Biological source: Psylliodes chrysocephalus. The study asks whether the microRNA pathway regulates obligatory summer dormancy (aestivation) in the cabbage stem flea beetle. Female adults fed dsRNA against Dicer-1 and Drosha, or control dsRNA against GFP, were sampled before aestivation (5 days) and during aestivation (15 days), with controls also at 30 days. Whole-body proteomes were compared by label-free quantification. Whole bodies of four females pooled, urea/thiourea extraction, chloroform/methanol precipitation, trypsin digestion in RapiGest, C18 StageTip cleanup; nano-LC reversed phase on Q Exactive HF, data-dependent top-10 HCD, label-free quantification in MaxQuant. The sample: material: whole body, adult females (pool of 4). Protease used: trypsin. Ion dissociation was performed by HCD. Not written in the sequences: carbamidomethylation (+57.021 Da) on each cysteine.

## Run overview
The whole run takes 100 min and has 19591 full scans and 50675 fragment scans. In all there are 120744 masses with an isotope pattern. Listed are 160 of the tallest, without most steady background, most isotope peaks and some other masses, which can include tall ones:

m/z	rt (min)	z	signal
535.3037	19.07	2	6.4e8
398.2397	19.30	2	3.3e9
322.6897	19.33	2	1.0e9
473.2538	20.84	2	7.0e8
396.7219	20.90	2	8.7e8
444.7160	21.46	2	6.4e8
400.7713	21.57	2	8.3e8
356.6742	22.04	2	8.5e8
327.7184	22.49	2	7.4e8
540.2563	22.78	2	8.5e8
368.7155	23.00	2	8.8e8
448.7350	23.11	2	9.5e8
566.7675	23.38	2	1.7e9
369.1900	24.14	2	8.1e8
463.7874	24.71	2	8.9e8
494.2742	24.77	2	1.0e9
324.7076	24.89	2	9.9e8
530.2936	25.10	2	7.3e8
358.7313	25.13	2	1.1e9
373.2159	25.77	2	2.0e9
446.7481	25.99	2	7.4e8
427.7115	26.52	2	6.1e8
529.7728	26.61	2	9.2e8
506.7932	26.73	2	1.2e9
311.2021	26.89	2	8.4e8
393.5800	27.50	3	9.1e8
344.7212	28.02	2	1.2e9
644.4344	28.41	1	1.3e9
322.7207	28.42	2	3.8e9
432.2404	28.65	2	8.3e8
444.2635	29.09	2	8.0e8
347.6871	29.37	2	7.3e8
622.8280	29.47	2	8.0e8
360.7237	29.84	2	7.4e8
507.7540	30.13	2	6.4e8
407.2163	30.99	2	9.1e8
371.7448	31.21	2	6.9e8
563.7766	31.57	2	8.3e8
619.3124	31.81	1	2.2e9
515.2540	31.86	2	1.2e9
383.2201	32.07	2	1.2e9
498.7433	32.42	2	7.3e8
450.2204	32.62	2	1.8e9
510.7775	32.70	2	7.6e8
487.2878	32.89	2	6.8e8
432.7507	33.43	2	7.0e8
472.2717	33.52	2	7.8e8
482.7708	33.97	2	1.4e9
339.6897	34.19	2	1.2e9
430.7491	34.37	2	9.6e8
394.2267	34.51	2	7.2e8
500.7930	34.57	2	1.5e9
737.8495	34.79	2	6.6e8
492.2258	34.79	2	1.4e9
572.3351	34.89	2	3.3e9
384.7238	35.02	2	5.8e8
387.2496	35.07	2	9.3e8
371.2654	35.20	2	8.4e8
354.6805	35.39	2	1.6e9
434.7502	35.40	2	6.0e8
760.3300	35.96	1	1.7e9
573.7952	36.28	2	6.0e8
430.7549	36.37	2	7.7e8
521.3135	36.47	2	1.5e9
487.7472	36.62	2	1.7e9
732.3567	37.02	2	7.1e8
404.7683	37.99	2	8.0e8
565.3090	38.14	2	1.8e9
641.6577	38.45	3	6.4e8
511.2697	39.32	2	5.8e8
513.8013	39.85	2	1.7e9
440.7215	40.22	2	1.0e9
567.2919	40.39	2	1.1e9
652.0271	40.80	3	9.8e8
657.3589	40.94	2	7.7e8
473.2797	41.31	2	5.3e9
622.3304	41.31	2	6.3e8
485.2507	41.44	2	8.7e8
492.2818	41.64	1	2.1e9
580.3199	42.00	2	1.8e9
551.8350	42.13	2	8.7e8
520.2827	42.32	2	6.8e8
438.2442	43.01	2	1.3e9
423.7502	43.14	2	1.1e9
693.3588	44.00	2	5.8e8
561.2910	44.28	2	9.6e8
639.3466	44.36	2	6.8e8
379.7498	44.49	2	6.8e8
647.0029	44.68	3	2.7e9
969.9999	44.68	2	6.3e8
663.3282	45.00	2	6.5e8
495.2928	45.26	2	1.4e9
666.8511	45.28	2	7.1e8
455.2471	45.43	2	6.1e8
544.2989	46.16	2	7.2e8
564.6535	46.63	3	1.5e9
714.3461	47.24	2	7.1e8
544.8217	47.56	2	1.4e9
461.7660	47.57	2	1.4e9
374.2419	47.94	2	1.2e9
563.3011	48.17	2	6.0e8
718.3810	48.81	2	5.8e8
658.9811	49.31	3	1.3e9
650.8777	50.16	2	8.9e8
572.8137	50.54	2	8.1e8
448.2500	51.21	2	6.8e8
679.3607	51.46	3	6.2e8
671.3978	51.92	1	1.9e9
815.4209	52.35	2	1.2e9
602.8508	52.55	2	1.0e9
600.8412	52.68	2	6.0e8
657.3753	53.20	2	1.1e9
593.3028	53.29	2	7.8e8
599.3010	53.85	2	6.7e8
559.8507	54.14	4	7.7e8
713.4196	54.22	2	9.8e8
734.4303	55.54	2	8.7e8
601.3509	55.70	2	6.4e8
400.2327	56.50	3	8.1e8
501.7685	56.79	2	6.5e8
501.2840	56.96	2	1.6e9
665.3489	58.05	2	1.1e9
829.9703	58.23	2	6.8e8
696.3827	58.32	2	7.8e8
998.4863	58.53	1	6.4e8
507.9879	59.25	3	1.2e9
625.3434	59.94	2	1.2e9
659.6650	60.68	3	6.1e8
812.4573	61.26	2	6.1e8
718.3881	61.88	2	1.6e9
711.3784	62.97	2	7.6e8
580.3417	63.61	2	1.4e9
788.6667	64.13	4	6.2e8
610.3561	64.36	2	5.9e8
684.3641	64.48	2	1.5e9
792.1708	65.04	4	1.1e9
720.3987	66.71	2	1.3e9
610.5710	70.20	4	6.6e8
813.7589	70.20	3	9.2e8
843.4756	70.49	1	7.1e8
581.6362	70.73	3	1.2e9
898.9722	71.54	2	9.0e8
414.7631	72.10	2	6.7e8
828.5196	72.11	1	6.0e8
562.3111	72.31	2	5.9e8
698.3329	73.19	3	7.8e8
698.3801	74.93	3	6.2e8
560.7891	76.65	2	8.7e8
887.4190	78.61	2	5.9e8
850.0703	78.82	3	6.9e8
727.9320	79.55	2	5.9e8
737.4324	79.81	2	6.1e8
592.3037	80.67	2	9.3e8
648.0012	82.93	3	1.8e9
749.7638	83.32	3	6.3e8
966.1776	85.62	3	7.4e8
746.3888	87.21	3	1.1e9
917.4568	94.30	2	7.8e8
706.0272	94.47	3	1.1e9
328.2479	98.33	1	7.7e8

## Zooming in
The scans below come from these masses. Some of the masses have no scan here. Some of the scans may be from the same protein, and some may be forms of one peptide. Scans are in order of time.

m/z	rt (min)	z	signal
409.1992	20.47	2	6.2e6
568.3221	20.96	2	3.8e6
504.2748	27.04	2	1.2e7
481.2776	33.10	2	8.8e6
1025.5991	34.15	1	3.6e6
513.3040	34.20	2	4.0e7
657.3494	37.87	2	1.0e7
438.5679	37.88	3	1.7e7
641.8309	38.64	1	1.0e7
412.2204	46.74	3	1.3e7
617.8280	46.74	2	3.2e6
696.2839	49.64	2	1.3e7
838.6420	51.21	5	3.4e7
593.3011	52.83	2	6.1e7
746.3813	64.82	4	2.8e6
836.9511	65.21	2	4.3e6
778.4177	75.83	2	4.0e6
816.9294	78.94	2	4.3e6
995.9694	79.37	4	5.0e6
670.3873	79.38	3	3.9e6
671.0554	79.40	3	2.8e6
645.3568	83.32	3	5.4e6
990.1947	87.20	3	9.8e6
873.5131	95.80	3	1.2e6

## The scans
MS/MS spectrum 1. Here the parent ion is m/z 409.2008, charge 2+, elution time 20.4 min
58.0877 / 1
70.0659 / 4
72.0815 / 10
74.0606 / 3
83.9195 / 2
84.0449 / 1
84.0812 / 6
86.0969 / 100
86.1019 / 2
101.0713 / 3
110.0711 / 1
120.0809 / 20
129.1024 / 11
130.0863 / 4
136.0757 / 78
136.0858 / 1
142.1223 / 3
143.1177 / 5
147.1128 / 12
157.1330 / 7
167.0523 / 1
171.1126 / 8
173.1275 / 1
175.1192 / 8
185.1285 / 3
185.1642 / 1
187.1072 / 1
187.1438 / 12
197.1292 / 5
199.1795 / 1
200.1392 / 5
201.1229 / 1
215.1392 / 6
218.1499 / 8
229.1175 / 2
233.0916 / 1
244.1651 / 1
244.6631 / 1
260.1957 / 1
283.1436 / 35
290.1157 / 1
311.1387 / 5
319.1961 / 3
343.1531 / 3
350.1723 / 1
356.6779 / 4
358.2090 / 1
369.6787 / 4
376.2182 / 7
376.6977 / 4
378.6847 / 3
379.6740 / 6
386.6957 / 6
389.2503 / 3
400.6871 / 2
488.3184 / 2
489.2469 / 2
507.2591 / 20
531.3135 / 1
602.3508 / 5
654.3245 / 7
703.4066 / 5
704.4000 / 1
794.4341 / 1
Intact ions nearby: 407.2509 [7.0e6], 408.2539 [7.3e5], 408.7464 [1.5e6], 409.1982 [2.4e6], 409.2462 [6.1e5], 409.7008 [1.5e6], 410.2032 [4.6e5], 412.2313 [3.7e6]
Top candidate: YFMGTAK
Confidence: 0.99
From: C-type lectin domain-containing protein (PSYICH_LOCUS6853, A0A9P0CZF4)
Matched peaks:
74.0606,imm. T
84.0812,imm. K-NH3
120.0809,imm. F
129.1024,y1-H2O
130.0863,y1-NH3
136.0757,imm. Y
147.1128,y1
200.1392,y2-H2O
201.1229,y2-NH3
218.1499,y2
283.1436,a2
290.1157,int. MGT
311.1387,b2
319.1961,y3
358.2090,y4-H2O
376.2182,y4
400.6871,precursor-NH3(2+)
489.2469,y5-H2O
507.2591,y5
654.3245,y6

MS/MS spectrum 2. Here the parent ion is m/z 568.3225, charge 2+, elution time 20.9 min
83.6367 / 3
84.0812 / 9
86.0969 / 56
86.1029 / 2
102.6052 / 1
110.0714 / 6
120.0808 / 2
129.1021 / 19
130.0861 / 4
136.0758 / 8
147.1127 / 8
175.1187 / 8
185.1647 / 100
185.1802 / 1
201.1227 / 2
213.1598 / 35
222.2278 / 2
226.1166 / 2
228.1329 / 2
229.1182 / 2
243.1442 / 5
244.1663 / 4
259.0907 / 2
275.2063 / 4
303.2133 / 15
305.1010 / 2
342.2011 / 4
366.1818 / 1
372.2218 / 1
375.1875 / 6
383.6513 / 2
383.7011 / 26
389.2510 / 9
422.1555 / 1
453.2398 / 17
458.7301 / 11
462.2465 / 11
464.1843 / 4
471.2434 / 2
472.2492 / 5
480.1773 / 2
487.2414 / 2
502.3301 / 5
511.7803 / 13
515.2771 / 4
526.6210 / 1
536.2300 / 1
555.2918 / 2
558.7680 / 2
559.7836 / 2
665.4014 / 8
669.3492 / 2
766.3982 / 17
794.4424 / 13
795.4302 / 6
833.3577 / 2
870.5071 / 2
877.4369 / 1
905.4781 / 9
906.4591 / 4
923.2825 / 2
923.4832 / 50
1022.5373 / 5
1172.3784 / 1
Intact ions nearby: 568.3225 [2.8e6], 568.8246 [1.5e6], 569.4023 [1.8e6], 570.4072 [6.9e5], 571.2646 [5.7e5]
Top candidate: LVEEYLNKK
Confidence: 0.99
From: S-(hydroxymethyl)glutathione dehydrogenase (PSYICH_LOCUS11903, A0A9P0CZV4)
Matched peaks:
84.0812,imm. K-NH3
86.0969,imm. L/I
129.1021,y1-H2O
130.0861,y1-NH3
136.0758,imm. Y
147.1127,y1
185.1647,a2
201.1227,int. VE-CO
213.1598,b2
228.1329,int. LN
229.1182,int. VE
243.1442,int. NK
259.0907,int. EE
275.2063,y2
342.2011,b3
372.2218,y3-NH3
389.2510,y3
422.1555,int. EEY
453.2398,b4-H2O
462.2465,y7(2+)
471.2434,b4
502.3301,y4
511.7803,y8(2+)
665.4014,y5
794.4424,y6
905.4781,y7-H2O
906.4591,y7-NH3
923.4832,y7
1022.5373,y8

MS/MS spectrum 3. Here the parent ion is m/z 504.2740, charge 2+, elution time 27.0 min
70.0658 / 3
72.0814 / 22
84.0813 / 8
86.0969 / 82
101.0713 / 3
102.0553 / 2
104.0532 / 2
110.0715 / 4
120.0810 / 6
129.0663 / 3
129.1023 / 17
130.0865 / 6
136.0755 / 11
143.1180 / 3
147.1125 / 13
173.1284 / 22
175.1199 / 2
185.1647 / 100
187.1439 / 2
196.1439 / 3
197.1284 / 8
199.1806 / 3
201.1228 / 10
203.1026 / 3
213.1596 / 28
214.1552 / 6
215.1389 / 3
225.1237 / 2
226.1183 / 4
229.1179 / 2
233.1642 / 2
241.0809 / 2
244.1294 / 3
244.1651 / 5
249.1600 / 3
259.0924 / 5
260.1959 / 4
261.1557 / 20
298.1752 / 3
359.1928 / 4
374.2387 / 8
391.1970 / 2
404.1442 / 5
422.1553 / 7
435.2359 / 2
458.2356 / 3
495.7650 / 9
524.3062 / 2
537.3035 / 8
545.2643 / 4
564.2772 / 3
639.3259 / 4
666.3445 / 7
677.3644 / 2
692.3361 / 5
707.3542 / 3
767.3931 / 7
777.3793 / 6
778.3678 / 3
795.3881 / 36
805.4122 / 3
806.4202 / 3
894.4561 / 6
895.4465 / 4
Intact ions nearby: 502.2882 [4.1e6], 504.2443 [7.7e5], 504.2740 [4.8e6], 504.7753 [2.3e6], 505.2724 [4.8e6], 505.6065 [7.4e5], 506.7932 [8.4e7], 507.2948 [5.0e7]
Against scan 2, the neutral mass is about 128.10 Da lighter. The peaks in common include scan 2's b2 and y1. Moved by the same mass: scan 2's y3 to 261.1557 (y2 here), y4 to 374.2387 (y3 here), y5 to 537.3035 (y4 here), y6 to 666.3445 (y5 here), y7 to 795.3881 (y6 here).
Top candidate: LVEEYLNK
Confidence: 0.99
From: S-(hydroxymethyl)glutathione dehydrogenase (PSYICH_LOCUS11903, A0A9P0CZV4)
Matched peaks:
72.0814,imm. V
84.0813,imm. K-NH3
86.0969,imm. L/I
102.0553,imm. E
129.1023,y1-H2O
130.0865,y1-NH3
136.0755,imm. Y
147.1125,y1
185.1647,a2
201.1228,int. VE-CO
213.1596,b2
229.1179,int. VE
241.0809,int. EE-H2O
244.1294,y2-NH3
259.0924,int. EE
261.1557,y2
374.2387,y3
391.1970,int. YLN
404.1442,int. EEY-H2O
422.1553,int. EEY
495.7650,precursor-NH3(2+)
537.3035,y4
666.3445,y5
777.3793,y6-H2O
778.3678,y6-NH3
795.3881,y6
894.4561,y7

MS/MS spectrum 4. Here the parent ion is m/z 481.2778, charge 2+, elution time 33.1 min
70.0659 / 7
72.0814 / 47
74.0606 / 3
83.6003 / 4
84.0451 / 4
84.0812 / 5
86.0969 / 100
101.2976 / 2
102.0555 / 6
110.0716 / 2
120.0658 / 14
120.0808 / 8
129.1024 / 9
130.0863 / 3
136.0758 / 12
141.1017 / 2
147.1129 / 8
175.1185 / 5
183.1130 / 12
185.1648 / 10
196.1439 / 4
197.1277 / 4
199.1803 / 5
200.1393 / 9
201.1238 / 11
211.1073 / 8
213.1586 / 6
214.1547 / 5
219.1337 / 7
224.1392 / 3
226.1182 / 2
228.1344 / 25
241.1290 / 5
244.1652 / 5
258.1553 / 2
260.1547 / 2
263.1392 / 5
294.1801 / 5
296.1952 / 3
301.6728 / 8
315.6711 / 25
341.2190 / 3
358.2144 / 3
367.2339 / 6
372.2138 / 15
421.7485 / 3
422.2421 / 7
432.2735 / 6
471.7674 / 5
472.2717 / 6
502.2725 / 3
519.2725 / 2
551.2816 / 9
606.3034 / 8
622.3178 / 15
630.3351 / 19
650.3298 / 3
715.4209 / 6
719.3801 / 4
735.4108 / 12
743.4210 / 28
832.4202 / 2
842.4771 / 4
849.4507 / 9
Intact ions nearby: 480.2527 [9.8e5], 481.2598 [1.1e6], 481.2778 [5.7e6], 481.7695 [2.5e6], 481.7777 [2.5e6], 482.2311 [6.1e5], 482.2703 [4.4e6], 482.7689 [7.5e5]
Top candidate: TRPFQLVT
Confidence: 0.95
From: S-(hydroxymethyl)glutathione dehydrogenase (PSYICH_LOCUS11903, A0A9P0CZV4)
Matched peaks:
70.0659,imm. P
72.0814,imm. V
74.0606,a1
84.0451,imm. Q-NH3
86.0969,imm. L/I
102.0555,y1-H2O
120.0658,y1
120.0808,imm. F
185.1648,int. LV-CO
201.1238,y2-H2O
213.1586,int. LV
219.1337,y2
241.1290,b2-NH3
258.1553,b2
315.6711,b5(2+)
341.2190,int. QLV
372.2138,b6(2+)
421.7485,b7(2+)
422.2421,y7-NH3(2+)
472.2717,precursor-H2O(2+)
502.2725,b4
630.3351,b5
715.4209,a6
743.4210,b6
842.4771,b7

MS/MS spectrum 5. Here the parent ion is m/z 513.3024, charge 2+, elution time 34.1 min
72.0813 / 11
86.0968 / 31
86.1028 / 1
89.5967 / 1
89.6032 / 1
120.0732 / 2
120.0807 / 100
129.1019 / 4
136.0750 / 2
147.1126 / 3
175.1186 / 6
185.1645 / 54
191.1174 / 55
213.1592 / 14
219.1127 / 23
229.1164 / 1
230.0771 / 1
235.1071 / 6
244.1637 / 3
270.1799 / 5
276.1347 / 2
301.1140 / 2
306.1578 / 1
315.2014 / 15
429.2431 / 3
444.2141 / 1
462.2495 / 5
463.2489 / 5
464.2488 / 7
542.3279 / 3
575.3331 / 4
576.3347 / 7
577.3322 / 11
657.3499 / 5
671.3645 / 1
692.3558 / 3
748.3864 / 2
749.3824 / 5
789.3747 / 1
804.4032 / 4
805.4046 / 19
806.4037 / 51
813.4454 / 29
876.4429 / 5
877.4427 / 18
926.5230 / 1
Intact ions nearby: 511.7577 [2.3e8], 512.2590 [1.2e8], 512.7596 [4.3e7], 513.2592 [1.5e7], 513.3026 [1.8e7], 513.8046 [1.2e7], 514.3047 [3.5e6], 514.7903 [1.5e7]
Top candidate: VIGVDLNPAK
Confidence: 0.99
From: S-(hydroxymethyl)glutathione dehydrogenase (PSYICH_LOCUS11903, A0A9P0CZV4)
Matched peaks:
72.0813,imm. V
86.0968,imm. L/I
129.1019,y1-H2O
147.1126,y1
185.1645,a2
213.1592,b2
270.1799,b3
315.2014,y3
429.2431,y4
542.3279,y5
657.3499,y6
813.4454,y8
926.5230,y9

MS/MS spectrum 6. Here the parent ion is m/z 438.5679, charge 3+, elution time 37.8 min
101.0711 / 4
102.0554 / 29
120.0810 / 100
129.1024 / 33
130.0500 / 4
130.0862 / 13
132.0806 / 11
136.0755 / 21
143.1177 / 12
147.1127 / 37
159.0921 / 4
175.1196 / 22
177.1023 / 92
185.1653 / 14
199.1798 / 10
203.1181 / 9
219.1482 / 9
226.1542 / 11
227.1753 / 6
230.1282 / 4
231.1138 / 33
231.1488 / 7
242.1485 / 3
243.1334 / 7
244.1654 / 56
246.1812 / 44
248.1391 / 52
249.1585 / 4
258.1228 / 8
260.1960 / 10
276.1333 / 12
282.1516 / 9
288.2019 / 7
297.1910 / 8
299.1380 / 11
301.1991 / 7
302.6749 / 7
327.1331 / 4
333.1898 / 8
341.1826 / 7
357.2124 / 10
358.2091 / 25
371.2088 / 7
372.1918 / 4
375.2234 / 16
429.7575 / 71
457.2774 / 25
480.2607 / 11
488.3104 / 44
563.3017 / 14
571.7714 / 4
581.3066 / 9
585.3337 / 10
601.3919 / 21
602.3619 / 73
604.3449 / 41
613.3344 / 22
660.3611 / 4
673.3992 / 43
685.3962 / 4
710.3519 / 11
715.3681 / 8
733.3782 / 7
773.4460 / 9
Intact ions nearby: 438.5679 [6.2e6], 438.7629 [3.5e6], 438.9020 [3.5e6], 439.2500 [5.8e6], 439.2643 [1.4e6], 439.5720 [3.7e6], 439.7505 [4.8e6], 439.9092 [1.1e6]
Top candidate: KFGFTEFVNPK
Confidence: 0.99
From: S-(hydroxymethyl)glutathione dehydrogenase (PSYICH_LOCUS11903, A0A9P0CZV4)
Matched peaks:
102.0554,imm. E
120.0810,imm. F
129.1024,y1-H2O
130.0862,y1-NH3
147.1127,y1
226.1542,y2-H2O
244.1654,y2
282.1516,b5-H2O(2+)
302.6749,y5(2+)
333.1898,b3
341.1826,y3-NH3
358.2091,y3
457.2774,y4
480.2607,b4
563.3017,b5-H2O
581.3066,b5
604.3449,y5
710.3519,b6
715.3681,y6-H2O
733.3782,y6

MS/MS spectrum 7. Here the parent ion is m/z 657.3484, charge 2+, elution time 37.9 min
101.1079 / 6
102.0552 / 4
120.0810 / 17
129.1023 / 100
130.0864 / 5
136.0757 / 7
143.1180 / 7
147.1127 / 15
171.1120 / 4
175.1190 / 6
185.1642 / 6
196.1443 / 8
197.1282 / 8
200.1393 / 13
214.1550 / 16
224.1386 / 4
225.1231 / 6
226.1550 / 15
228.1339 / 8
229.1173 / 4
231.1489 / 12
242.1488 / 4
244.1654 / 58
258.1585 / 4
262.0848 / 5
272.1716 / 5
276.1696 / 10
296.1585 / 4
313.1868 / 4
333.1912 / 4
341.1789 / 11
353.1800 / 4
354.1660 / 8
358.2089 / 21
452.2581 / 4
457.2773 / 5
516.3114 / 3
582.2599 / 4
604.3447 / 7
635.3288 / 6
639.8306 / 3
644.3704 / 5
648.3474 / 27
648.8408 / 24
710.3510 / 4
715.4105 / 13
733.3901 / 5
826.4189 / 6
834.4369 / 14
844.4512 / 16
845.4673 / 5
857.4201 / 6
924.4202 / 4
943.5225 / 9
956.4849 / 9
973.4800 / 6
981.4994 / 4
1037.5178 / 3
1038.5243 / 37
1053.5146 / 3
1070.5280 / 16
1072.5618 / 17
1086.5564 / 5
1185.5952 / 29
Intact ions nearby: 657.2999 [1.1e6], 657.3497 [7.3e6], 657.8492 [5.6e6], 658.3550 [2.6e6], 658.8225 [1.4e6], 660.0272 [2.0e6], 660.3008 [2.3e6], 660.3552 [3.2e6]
Same neutral mass as scan 6, at another charge and at about the same time. Recurring here: scan 6's b3, b6, y1, y2, y3, y4, y5 and y6.
Top candidate: KFGFTEFVNPK
Confidence: 0.99
From: S-(hydroxymethyl)glutathione dehydrogenase (PSYICH_LOCUS11903, A0A9P0CZV4)
Matched peaks:
101.1079,a1
102.0552,imm. E
120.0810,imm. F
129.1023,y1-H2O
130.0864,y1-NH3
147.1127,y1
226.1550,y2-H2O
244.1654,y2
258.1585,b2-H2O
276.1696,b2
333.1912,b3
341.1789,y3-NH3
358.2089,y3
457.2773,y4
604.3447,y5
648.3474,precursor-H2O(2+)
648.8408,precursor-NH3(2+)
710.3510,b6
733.3901,y6
834.4369,y7
857.4201,b7
956.4849,b8
981.4994,y8
1038.5243,y9
1053.5146,b9-NH3
1070.5280,b9
1185.5952,y10

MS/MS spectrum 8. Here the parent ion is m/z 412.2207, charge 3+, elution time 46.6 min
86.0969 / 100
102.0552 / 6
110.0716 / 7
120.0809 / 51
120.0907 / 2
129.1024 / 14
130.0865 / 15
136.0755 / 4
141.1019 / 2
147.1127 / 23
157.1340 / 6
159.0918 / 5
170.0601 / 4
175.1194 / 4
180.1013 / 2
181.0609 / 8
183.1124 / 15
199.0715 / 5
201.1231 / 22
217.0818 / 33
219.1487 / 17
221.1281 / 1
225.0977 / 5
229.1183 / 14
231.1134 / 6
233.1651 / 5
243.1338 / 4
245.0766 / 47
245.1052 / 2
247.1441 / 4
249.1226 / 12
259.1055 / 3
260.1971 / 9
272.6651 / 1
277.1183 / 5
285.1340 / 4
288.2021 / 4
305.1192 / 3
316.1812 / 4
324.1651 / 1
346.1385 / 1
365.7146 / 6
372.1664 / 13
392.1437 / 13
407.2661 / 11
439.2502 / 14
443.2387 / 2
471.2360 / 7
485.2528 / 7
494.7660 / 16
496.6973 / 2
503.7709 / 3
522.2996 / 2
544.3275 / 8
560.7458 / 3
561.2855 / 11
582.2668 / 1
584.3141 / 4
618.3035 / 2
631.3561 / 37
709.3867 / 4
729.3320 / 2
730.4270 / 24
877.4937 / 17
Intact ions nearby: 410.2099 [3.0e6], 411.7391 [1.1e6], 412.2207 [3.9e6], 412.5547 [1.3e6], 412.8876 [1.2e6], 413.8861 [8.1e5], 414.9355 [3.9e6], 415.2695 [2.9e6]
Top candidate: LDEFVSHFLK
Confidence: 0.99
From: S-(hydroxymethyl)glutathione dehydrogenase (PSYICH_LOCUS11903, A0A9P0CZV4)
Matched peaks:
86.0969,imm. L/I
102.0552,imm. E
110.0716,imm. H
120.0809,imm. F
129.1024,y1-H2O
130.0865,y1-NH3
147.1127,y1
201.1231,a2
217.0818,int. DE-CO
219.1487,int. FV-CO
225.0977,int. SH
229.1183,b2
245.0766,int. DE
247.1441,int. FV
249.1226,int. EF-CO
259.1055,int. EF-H2O
260.1971,y2
272.6651,y4(2+)
277.1183,int. EF
285.1340,int. HF
316.1812,y5(2+)
324.1651,int. VSH
365.7146,y6(2+)
372.1664,int. SHF
392.1437,int. DEF
407.2661,y3
439.2502,y7(2+)
471.2360,int. FVSH
485.2528,int. SHFL
494.7660,y8-H2O(2+)
503.7709,y8(2+)
544.3275,y4
561.2855,y9(2+)
631.3561,y5
730.4270,y6
877.4937,y7

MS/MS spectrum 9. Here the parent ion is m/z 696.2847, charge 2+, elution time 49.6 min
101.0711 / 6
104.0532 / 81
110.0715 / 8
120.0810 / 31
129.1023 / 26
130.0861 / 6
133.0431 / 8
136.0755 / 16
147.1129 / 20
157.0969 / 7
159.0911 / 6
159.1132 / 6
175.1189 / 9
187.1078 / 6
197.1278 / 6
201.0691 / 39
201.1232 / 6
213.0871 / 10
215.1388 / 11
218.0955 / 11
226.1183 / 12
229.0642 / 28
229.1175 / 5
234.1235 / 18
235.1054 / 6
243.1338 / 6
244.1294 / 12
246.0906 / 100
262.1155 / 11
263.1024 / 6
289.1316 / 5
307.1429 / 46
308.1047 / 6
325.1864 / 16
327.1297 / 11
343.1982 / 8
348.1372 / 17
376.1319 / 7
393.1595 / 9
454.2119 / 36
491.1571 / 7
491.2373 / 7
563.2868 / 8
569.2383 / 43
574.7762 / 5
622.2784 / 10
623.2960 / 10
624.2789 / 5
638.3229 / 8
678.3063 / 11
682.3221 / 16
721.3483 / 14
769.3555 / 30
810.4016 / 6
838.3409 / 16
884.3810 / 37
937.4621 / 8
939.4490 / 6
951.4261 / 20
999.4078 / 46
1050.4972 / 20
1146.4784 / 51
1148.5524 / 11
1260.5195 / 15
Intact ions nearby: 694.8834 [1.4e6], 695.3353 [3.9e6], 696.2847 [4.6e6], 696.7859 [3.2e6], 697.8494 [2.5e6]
Top candidate: MNFDDSIDFCK
Confidence: 0.99
From: C-type lectin domain-containing protein (PSYICH_LOCUS6853, A0A9P0CZF4)
Matched peaks:
104.0532,imm. M
120.0810,imm. F
129.1023,y1-H2O
130.0861,y1-NH3
133.0431,imm. C(cam)
147.1129,y1
201.1232,int. SI
218.0955,a2
229.0642,b2-NH3
229.1175,int. ID
235.1054,int. FD-CO
246.0906,b2
263.1024,int. FD
289.1316,y2-H2O
307.1429,y2
308.1047,int. FC
376.1319,b3-NH3
393.1595,b3
454.2119,y3
491.1571,b4-NH3
569.2383,y4
682.3221,y5
769.3555,y6
884.3810,y7
999.4078,y8
1146.4784,y9
1260.5195,y10

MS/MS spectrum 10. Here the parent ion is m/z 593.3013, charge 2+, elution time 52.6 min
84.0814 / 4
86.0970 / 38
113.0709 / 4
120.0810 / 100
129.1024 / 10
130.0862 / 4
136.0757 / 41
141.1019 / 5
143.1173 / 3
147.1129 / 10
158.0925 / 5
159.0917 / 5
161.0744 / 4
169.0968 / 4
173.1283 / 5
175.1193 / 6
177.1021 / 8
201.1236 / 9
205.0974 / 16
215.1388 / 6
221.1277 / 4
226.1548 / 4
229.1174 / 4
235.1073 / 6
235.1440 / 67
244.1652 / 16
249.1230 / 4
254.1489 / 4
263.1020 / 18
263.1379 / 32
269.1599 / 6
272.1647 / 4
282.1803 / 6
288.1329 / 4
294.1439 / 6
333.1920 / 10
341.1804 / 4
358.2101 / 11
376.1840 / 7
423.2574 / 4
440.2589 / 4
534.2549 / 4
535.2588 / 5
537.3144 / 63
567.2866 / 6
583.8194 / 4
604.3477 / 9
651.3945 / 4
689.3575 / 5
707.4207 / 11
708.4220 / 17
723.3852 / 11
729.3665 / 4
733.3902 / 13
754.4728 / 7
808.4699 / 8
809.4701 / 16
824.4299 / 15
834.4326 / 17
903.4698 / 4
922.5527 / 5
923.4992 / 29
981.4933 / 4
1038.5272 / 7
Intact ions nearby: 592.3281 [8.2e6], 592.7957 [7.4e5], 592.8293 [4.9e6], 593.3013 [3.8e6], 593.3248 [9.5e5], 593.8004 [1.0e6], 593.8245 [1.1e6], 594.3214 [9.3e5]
Relative to scan 6, the neutral mass is about 128.09 Da lighter. The peaks in common include that scan's y1, y2, y3, y5 and y6. Shifted by that mass: scan 6's b3 to 205.0974 (b2 here).
Top candidate: FGFTEFVNPK
Confidence: 0.99
From: S-(hydroxymethyl)glutathione dehydrogenase (PSYICH_LOCUS11903, A0A9P0CZV4)
Matched peaks:
84.0814,imm. K-NH3
120.0810,imm. F
129.1024,y1-H2O
130.0862,y1-NH3
147.1129,y1
177.1021,a2
205.0974,b2
226.1548,y2-H2O
244.1652,y2
341.1804,y3-NH3
358.2101,y3
440.2589,y4-NH3
604.3477,y5
733.3902,y6
834.4326,y7
981.4933,y8
1038.5272,y9
Further peaks fit a co-eluting peptide: FDLTGIPPAPR (2+), giving y1 175.1193, b2 263.1020, b3 376.1840, b5 534.2549, y5 537.3144, y7 707.4207, y8 808.4699

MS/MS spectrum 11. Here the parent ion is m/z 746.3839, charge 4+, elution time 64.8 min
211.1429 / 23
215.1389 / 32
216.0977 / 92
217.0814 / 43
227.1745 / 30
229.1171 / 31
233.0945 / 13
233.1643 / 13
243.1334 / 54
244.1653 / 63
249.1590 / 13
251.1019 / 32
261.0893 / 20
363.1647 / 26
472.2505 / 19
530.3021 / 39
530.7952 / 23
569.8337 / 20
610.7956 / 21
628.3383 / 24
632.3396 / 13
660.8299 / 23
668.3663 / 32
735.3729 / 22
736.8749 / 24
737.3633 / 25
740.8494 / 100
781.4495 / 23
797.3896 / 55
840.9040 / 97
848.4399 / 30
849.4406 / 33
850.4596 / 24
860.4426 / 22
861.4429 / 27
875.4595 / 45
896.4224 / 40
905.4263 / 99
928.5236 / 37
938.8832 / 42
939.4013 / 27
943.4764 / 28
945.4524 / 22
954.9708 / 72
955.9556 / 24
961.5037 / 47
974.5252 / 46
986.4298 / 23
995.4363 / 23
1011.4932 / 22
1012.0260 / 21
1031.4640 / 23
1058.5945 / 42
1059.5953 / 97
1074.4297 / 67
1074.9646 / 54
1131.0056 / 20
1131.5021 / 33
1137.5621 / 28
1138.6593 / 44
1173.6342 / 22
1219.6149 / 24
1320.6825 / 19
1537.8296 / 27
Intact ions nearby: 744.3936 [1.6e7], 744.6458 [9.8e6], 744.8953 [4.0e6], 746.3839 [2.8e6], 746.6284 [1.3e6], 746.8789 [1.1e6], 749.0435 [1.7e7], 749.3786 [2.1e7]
Top candidate: VKEFQVETIVESLCTNMVSDKEQLR
Confidence: 0.90
From: Uncharacterized protein (PSYICH_LOCUS4608, A0A9P0G9U7)
Matched peaks:
211.1429,b2-NH3
472.2505,b8-H2O(2+)
632.3396,b5
660.8299,y11(2+)
740.8494,y12(2+)
797.3896,y13(2+)
840.9040,y14(2+)
860.4426,b7
875.4595,y7
896.4224,y15-H2O(2+)
905.4263,y15(2+)
943.4764,b8-H2O
954.9708,y16(2+)
961.5037,b8
974.5252,y8
1011.4932,y17(2+)
1173.6342,b10
1219.6149,y10

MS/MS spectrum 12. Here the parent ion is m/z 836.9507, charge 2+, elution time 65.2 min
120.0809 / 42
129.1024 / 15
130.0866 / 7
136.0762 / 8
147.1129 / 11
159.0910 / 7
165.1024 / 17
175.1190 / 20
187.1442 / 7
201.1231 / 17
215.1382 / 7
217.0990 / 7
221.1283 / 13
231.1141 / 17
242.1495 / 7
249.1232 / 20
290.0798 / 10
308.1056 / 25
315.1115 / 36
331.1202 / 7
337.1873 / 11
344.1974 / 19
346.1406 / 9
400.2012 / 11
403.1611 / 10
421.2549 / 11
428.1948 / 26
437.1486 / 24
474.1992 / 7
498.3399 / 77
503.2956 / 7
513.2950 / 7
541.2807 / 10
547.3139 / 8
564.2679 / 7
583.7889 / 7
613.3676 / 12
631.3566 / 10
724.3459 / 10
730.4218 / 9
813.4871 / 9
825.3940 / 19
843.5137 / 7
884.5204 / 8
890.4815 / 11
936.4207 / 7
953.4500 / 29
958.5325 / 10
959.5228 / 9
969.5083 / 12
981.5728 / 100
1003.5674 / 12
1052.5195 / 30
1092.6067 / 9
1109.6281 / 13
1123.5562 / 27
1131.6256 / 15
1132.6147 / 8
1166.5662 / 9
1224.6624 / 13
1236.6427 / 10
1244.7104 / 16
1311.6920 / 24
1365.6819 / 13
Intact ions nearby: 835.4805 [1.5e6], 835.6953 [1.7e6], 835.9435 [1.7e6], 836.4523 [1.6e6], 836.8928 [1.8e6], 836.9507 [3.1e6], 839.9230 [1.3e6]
Top candidate: FTISDQPASIDPLLR
Confidence: 0.99
From: Uncharacterized protein (PSYICH_LOCUS4608, A0A9P0G9U7)
Matched peaks:
120.0809,imm. F
175.1190,y1
221.1283,a2
231.1141,b2-H2O
249.1232,b2
344.1974,b3-H2O
498.3399,y4
564.2679,b5
613.3676,y5
813.4871,y7
884.5204,y8
981.5728,y9
1092.6067,y10-NH3
1109.6281,y10
1224.6624,y11
1311.6920,y12
Further peaks fit a co-eluting peptide: FCELAVQTGMDVFR (2+), giving b2 308.1056, y3 421.2549, b3 437.1486, y6 724.3459, y7 825.3940, y8 953.4500, y9 1052.5195, y10 1123.5562, y11 1236.6427, y12 1365.6819

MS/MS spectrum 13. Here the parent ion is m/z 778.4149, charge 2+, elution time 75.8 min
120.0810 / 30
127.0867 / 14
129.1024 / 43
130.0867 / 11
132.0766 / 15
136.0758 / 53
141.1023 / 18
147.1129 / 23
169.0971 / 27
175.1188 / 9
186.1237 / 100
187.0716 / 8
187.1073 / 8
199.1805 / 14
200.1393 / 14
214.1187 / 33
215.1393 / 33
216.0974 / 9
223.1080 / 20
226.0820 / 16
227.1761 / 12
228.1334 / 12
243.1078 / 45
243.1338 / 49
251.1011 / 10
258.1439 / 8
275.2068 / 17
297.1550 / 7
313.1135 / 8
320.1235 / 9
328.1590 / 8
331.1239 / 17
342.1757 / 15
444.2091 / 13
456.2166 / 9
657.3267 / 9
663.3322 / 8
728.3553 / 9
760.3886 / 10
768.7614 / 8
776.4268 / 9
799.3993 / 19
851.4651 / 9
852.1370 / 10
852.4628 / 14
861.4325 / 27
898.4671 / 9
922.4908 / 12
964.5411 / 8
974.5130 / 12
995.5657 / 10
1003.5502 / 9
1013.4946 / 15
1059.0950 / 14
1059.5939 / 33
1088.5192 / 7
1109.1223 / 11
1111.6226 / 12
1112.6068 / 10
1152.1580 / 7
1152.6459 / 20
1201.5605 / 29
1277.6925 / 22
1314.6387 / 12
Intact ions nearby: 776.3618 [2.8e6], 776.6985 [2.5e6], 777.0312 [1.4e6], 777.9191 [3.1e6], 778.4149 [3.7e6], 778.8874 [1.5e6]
Top candidate: DTNIFITGATGFLGK at M+1
Confidence: 0.85
From: Fatty acyl-CoA reductase (PSYICH_LOCUS15251, A0A9P0DEC9)
Matched peaks:
120.0810,imm. F
129.1024,y1-H2O
130.0867,y1-NH3
147.1129,y1
186.1237,y2-H2O
187.1073,y2-NH3
313.1135,b3-H2O
331.1239,b3
444.2091,b4
851.4651,y9
852.4628,y9+i
964.5411,y10
1111.6226,y11

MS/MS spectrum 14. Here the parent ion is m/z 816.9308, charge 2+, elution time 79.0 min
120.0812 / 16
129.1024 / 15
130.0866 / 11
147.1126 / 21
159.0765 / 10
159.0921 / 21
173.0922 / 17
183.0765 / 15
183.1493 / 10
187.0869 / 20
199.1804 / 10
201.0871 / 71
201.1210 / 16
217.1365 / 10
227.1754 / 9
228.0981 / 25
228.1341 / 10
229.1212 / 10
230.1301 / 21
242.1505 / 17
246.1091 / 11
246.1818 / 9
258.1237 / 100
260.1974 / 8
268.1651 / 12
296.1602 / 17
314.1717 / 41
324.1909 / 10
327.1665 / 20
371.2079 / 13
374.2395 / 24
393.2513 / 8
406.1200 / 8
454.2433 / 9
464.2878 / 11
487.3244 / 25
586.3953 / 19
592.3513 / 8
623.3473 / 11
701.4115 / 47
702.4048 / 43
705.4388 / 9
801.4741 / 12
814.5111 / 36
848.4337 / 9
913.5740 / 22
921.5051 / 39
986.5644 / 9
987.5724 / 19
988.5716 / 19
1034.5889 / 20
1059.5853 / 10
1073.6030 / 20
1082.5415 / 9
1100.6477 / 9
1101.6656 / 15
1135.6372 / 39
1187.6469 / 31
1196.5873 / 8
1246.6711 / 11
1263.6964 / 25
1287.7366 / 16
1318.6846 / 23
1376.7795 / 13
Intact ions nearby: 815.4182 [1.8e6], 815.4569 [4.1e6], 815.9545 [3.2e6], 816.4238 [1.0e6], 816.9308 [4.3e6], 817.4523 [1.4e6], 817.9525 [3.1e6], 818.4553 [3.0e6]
Top candidate: EAIMNCVIDVLNLK at M+1
Confidence: 0.90
From: Importin N-terminal domain-containing protein (PSYICH_LOCUS9995, A0A9P0GE21)
Matched peaks:
129.1024,y1-H2O
130.0866,y1-NH3
147.1126,y1
173.0922,a2
183.0765,b2-H2O
201.0871,b2
260.1974,y2
296.1602,b3-H2O
314.1717,b3
374.2395,y3
406.1200,int. MNC
487.3244,y4
586.3953,y5
814.5111,y7
913.5740,y8
1073.6030,y9
1187.6469,y10
1318.6846,y11

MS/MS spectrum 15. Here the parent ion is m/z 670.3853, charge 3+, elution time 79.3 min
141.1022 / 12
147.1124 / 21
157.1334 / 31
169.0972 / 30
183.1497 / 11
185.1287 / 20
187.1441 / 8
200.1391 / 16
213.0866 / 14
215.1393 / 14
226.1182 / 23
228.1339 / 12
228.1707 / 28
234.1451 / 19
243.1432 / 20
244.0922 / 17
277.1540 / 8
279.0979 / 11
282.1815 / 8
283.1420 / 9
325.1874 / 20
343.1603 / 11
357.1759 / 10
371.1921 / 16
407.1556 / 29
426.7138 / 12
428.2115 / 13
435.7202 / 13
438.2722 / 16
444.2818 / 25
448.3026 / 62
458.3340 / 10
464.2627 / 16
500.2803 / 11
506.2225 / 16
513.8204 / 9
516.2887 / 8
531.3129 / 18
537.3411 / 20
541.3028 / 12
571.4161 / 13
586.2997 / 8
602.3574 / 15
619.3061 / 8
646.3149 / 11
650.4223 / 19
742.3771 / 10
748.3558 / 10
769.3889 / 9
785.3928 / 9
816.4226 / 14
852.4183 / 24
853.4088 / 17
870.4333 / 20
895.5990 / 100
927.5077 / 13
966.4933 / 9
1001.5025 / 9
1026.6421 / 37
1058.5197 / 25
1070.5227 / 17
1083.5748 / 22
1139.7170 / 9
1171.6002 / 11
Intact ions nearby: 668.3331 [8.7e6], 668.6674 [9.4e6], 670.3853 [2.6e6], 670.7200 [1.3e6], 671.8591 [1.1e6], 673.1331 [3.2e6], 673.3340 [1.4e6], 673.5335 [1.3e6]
Top candidate: ALQDINNTIMPQVLVLVK
Confidence: 0.99
From: Uncharacterized protein (PSYICH_LOCUS4608, A0A9P0G9U7)
Matched peaks:
147.1124,y1
157.1334,a2
185.1287,b2
228.1707,y2-H2O
325.1874,int. PQV
343.1603,int. DIN
357.1759,int. LQD
428.2115,b4
438.2722,int. PQVL
448.3026,y8(2+)
458.3340,y4
513.8204,y9(2+)
537.3411,int. PQVLV
541.3028,b5
571.4161,y5
650.4223,int. PQVLVL
769.3889,b7
852.4183,b8-H2O
853.4088,b8-NH3
870.4333,b8
895.5990,y8
966.4933,b9-NH3
1026.6421,y9
1139.7170,y10

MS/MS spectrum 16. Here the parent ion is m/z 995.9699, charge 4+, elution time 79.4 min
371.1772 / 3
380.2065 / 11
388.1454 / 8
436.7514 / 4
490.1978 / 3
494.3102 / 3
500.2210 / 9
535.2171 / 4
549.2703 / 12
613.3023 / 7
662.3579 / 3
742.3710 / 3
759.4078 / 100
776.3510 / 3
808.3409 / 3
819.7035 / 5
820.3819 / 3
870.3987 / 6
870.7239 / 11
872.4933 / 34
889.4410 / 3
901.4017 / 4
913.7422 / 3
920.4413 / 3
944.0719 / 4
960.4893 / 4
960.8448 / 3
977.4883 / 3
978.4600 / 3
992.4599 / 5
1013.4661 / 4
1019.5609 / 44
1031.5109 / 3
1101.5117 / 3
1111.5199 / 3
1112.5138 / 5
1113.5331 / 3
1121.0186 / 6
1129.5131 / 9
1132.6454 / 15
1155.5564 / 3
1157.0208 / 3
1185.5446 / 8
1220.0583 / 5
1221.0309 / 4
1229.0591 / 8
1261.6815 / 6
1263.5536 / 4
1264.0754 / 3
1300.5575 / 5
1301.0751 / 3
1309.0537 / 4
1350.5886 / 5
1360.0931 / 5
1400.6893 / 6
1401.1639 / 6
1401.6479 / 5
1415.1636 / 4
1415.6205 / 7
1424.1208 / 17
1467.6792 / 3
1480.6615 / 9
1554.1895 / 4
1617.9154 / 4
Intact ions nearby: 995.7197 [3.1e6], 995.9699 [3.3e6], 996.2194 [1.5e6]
Top candidate: SGNEFCIALHPGALAHYWTDESCTELFLPICELK at M+2
Confidence: 0.99
From: C-type lectin domain-containing protein (PSYICH_LOCUS6853, A0A9P0CZF4)
Matched peaks:
371.1772,int. PIC
380.2065,y6(2+)
388.1454,b4
436.7514,y7(2+)
500.2210,int. PICE
535.2171,b5
549.2703,y4
613.3023,int. PICEL
662.3579,y5
742.3710,y6-NH3
759.4078,y6
808.3409,b7
819.7035,b22(3+)
872.4933,y7
992.4599,b9
1019.5609,y8
1101.5117,a10
1111.5199,b10-H2O
1112.5138,b20-NH3(2+)
1121.0186,b20(2+)
1129.5131,b10
1132.6454,y9
1185.5446,b21(2+)
1220.0583,b22-H2O(2+)
1229.0591,b22(2+)
1261.6815,y10
1300.5575,b23-NH3(2+)
1309.0537,b23(2+)
1350.5886,b24-H2O(2+)
1415.6205,b25-NH3(2+)
1424.1208,b25(2+)
1480.6615,b26(2+)
1554.1895,b27(2+)

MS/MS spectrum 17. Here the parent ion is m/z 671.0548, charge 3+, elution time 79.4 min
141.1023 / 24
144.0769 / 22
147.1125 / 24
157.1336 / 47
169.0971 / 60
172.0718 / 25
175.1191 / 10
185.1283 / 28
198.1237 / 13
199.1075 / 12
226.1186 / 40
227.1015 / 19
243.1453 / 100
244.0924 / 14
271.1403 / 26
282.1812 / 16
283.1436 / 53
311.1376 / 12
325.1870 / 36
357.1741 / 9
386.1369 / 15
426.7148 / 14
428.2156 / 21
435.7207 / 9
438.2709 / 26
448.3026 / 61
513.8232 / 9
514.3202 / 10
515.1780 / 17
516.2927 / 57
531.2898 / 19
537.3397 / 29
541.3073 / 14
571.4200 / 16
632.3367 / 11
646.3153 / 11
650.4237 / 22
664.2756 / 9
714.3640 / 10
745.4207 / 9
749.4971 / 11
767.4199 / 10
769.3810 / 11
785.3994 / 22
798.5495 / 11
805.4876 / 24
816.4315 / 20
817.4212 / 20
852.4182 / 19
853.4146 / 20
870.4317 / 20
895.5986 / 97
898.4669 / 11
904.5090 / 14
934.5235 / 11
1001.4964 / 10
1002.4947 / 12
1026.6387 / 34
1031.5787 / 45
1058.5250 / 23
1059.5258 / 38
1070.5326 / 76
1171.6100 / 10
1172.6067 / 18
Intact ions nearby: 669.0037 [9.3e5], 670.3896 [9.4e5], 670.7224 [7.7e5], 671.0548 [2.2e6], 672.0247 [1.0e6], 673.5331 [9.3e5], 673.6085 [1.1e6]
Top candidate: ALQDINNTIMPQVLVLVK at M+2
Confidence: 0.99
From: Uncharacterized protein (PSYICH_LOCUS4608, A0A9P0G9U7)
Matched peaks:
147.1125,y1
157.1336,a2
185.1283,b2
325.1870,int. PQV
357.1741,int. LQD
428.2156,b4
438.2709,int. PQVL
448.3026,y8(2+)
513.8232,y9(2+)
514.3202,y9(2+)+i
537.3397,int. PQVLV
541.3073,b5
571.4200,y5
650.4237,int. PQVLVL
769.3810,b7
798.5495,y7
852.4182,b8-H2O
853.4146,b8-NH3
870.4317,b8
895.5986,y8
904.5090,y16-NH3(2+)
1026.6387,y9

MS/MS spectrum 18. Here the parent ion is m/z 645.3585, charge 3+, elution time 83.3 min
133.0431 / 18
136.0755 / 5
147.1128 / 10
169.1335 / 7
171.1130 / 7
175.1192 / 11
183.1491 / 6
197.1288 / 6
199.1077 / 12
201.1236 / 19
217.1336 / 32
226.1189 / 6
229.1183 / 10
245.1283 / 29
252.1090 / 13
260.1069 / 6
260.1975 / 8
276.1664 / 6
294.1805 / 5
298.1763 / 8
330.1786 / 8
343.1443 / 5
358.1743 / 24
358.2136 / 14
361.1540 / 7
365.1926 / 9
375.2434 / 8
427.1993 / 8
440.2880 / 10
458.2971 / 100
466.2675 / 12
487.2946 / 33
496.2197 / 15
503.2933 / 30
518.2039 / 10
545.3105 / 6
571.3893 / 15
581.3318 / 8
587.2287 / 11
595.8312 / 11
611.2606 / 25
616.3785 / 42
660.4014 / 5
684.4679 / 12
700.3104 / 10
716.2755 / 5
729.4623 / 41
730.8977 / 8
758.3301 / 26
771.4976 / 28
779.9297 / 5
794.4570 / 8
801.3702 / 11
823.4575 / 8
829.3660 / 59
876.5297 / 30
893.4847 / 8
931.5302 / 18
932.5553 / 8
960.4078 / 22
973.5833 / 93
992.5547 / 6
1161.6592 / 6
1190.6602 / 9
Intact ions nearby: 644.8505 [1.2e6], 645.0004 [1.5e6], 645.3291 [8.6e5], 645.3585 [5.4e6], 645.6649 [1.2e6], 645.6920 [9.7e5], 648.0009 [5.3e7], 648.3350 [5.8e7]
Top candidate: DLLDTTLPQLYGETIIK at M+1
Confidence: 0.60
From: Uncharacterized protein (PSYICH_LOCUS4608, A0A9P0G9U7), if the peptide is right
Matched peaks:
136.0755,imm. Y
147.1128,y1
201.1236,a2
229.1183,b2
260.1975,y2
581.3318,y10(2+)
660.4014,y6
823.4575,y7
1161.6592,y10

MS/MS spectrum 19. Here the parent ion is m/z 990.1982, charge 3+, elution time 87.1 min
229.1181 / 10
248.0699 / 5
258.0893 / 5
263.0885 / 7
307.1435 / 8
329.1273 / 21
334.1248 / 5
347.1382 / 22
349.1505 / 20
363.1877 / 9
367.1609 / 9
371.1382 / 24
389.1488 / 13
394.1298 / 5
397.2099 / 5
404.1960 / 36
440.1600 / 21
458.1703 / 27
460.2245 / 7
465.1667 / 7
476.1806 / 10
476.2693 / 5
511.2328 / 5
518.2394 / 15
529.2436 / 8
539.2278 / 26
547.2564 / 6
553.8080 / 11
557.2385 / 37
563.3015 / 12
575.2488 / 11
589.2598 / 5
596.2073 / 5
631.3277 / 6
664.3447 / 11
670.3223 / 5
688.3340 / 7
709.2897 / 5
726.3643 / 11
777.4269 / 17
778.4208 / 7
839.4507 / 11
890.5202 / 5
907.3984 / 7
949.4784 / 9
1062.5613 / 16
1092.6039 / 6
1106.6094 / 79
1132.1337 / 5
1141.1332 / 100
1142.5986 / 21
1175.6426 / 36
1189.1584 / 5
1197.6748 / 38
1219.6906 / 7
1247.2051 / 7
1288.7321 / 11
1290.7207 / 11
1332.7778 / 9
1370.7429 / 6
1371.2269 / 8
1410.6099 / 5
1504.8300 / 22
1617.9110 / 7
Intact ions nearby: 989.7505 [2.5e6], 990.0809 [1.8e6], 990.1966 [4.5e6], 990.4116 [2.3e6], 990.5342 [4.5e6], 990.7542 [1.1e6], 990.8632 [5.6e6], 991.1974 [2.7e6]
Top candidate: EVCSVLPGALSTHIGDLIPGILYSLSEK
Confidence: 0.99
From: Uncharacterized protein (PSYICH_LOCUS4608, A0A9P0G9U7)
Matched peaks:
229.1181,b2
248.0699,int. CS
329.1273,int. VCS-H2O
347.1382,int. VCS
363.1877,y3
371.1382,b3-H2O
389.1488,b3
458.1703,b4-H2O
460.2245,int. CSVL
476.1806,b4
476.2693,y4
547.2564,a5
553.8080,y10(2+)
557.2385,b5-H2O
563.3015,y5
575.2488,b5
670.3223,b6-H2O
688.3340,b6
726.3643,y6
839.4507,y7
1092.6039,y21(2+)
1106.6094,y10
1141.1332,y22(2+)
1189.1584,y23-NH3(2+)
1197.6748,y23(2+)
1219.6906,y11
1247.2051,y24(2+)
1290.7207,y25(2+)
1332.7778,y12
1370.7429,y26(2+)
1504.8300,y14
1617.9110,y15

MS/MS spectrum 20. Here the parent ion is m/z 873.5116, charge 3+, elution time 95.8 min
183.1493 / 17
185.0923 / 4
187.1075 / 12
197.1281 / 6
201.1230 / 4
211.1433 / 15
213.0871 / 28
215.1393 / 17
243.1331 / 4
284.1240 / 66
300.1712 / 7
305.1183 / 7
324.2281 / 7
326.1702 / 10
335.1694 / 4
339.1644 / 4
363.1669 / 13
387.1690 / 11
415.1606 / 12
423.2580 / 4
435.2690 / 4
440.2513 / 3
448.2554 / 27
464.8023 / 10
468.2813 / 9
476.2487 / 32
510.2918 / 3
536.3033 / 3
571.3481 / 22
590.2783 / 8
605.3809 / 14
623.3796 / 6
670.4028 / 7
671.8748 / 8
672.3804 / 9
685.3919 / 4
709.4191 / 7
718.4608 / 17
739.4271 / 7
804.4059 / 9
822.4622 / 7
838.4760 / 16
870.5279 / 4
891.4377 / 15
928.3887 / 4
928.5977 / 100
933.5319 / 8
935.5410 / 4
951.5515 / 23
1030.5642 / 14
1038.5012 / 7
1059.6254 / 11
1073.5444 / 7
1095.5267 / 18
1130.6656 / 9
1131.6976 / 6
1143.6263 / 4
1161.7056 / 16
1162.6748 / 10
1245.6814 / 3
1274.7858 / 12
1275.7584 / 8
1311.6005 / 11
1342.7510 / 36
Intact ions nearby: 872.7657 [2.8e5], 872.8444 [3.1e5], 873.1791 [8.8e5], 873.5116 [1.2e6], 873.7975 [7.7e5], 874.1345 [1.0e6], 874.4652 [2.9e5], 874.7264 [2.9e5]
Top candidate: IAGSPLGIELPILPDAMPILGLFLR at M+2
Confidence: 0.99
From: Uncharacterized protein (PSYICH_LOCUS4608, A0A9P0G9U7)
Matched peaks:
284.1240,int. PDA
324.2281,int. LPI
326.1702,int. LPD
435.2690,y3
464.8023,y8(2+)
510.2918,int. PLGIE
536.3033,int. PILPD
605.3809,y5
623.3796,int. PLGIEL
671.8748,y12(2+)
672.3804,y12(2+)+i
709.4191,b8
718.4608,y6
838.4760,b9
928.5977,y8
933.5319,b10-H2O
951.5515,b10
1059.6254,y9
1130.6656,y10
1161.7056,b12
1245.6814,y11
1274.7858,b13
1342.7510,y12

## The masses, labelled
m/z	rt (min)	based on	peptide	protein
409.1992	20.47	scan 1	YFMGTAK	C-type lectin domain-containing protein (A0A9P0CZF4)
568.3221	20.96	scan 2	LVEEYLNKK	S-(hydroxymethyl)glutathione dehydrogenase (A0A9P0CZV4)
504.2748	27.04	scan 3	LVEEYLNK	S-(hydroxymethyl)glutathione dehydrogenase (A0A9P0CZV4)
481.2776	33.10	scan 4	TRPFQLVT	S-(hydroxymethyl)glutathione dehydrogenase (A0A9P0CZV4)
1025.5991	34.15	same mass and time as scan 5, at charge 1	VIGVDLNPAK	S-(hydroxymethyl)glutathione dehydrogenase (A0A9P0CZV4)
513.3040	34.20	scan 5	VIGVDLNPAK	S-(hydroxymethyl)glutathione dehydrogenase (A0A9P0CZV4)
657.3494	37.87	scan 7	KFGFTEFVNPK	S-(hydroxymethyl)glutathione dehydrogenase (A0A9P0CZV4)
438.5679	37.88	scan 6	KFGFTEFVNPK	S-(hydroxymethyl)glutathione dehydrogenase (A0A9P0CZV4)
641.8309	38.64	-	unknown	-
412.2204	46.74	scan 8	LDEFVSHFLK	S-(hydroxymethyl)glutathione dehydrogenase (A0A9P0CZV4)
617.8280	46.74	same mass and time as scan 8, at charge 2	LDEFVSHFLK	S-(hydroxymethyl)glutathione dehydrogenase (A0A9P0CZV4)
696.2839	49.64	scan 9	MNFDDSIDFCK	C-type lectin domain-containing protein (A0A9P0CZF4)
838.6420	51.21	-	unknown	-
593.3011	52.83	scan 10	FGFTEFVNPK	S-(hydroxymethyl)glutathione dehydrogenase (A0A9P0CZV4)
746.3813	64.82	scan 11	VKEFQVETIVESLCTNMVSDKEQLR	Uncharacterized protein (A0A9P0G9U7)
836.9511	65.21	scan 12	FTISDQPASIDPLLR	Uncharacterized protein (A0A9P0G9U7)
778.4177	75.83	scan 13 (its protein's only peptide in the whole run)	DTNIFITGATGFLGK at M+1	Fatty acyl-CoA reductase (A0A9P0DEC9) (rests on one peptide)
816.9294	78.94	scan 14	EAIMNCVIDVLNLK at M+1	Importin N-terminal domain-containing protein (A0A9P0GE21)
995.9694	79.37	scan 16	SGNEFCIALHPGALAHYWTDESCTELFLPICELK at M+2	C-type lectin domain-containing protein (A0A9P0CZF4)
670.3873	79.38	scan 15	ALQDINNTIMPQVLVLVK	Uncharacterized protein (A0A9P0G9U7)
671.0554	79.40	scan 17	ALQDINNTIMPQVLVLVK at M+2	Uncharacterized protein (A0A9P0G9U7)
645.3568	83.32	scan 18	DLLDTTLPQLYGETIIK at M+1 (uncertain)	Uncharacterized protein (A0A9P0G9U7), if the peptide is right
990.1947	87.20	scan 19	EVCSVLPGALSTHIGDLIPGILYSLSEK	Uncharacterized protein (A0A9P0G9U7)
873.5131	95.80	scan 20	IAGSPLGIELPILPDAMPILGLFLR at M+2	Uncharacterized protein (A0A9P0G9U7)

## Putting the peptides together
- Scans 1, 9 and 16: 3 peptides of C-type lectin domain-containing protein (PSYICH_LOCUS6853, A0A9P0CZF4). These scans cover residues 33-50 and 121-154 of its 154 residues.
- Scans 2, 3, 4, 5, 6, 7, 8 and 10: 7 peptides of S-(hydroxymethyl)glutathione dehydrogenase (PSYICH_LOCUS11903, A0A9P0CZV4). These scans cover residues 221-230, 236-246, 305-312, 333-341 and 344-353 of its 383 residues.
- Scans 11, 12, 15, 17, 19 and 20: 5 peptides of Uncharacterized protein (PSYICH_LOCUS4608, A0A9P0G9U7). These scans cover residues 1958-1982, 2283-2310, 2458-2482, 2548-2565 and 2820-2834 of its 3032 residues. Scan 18 may belong here too.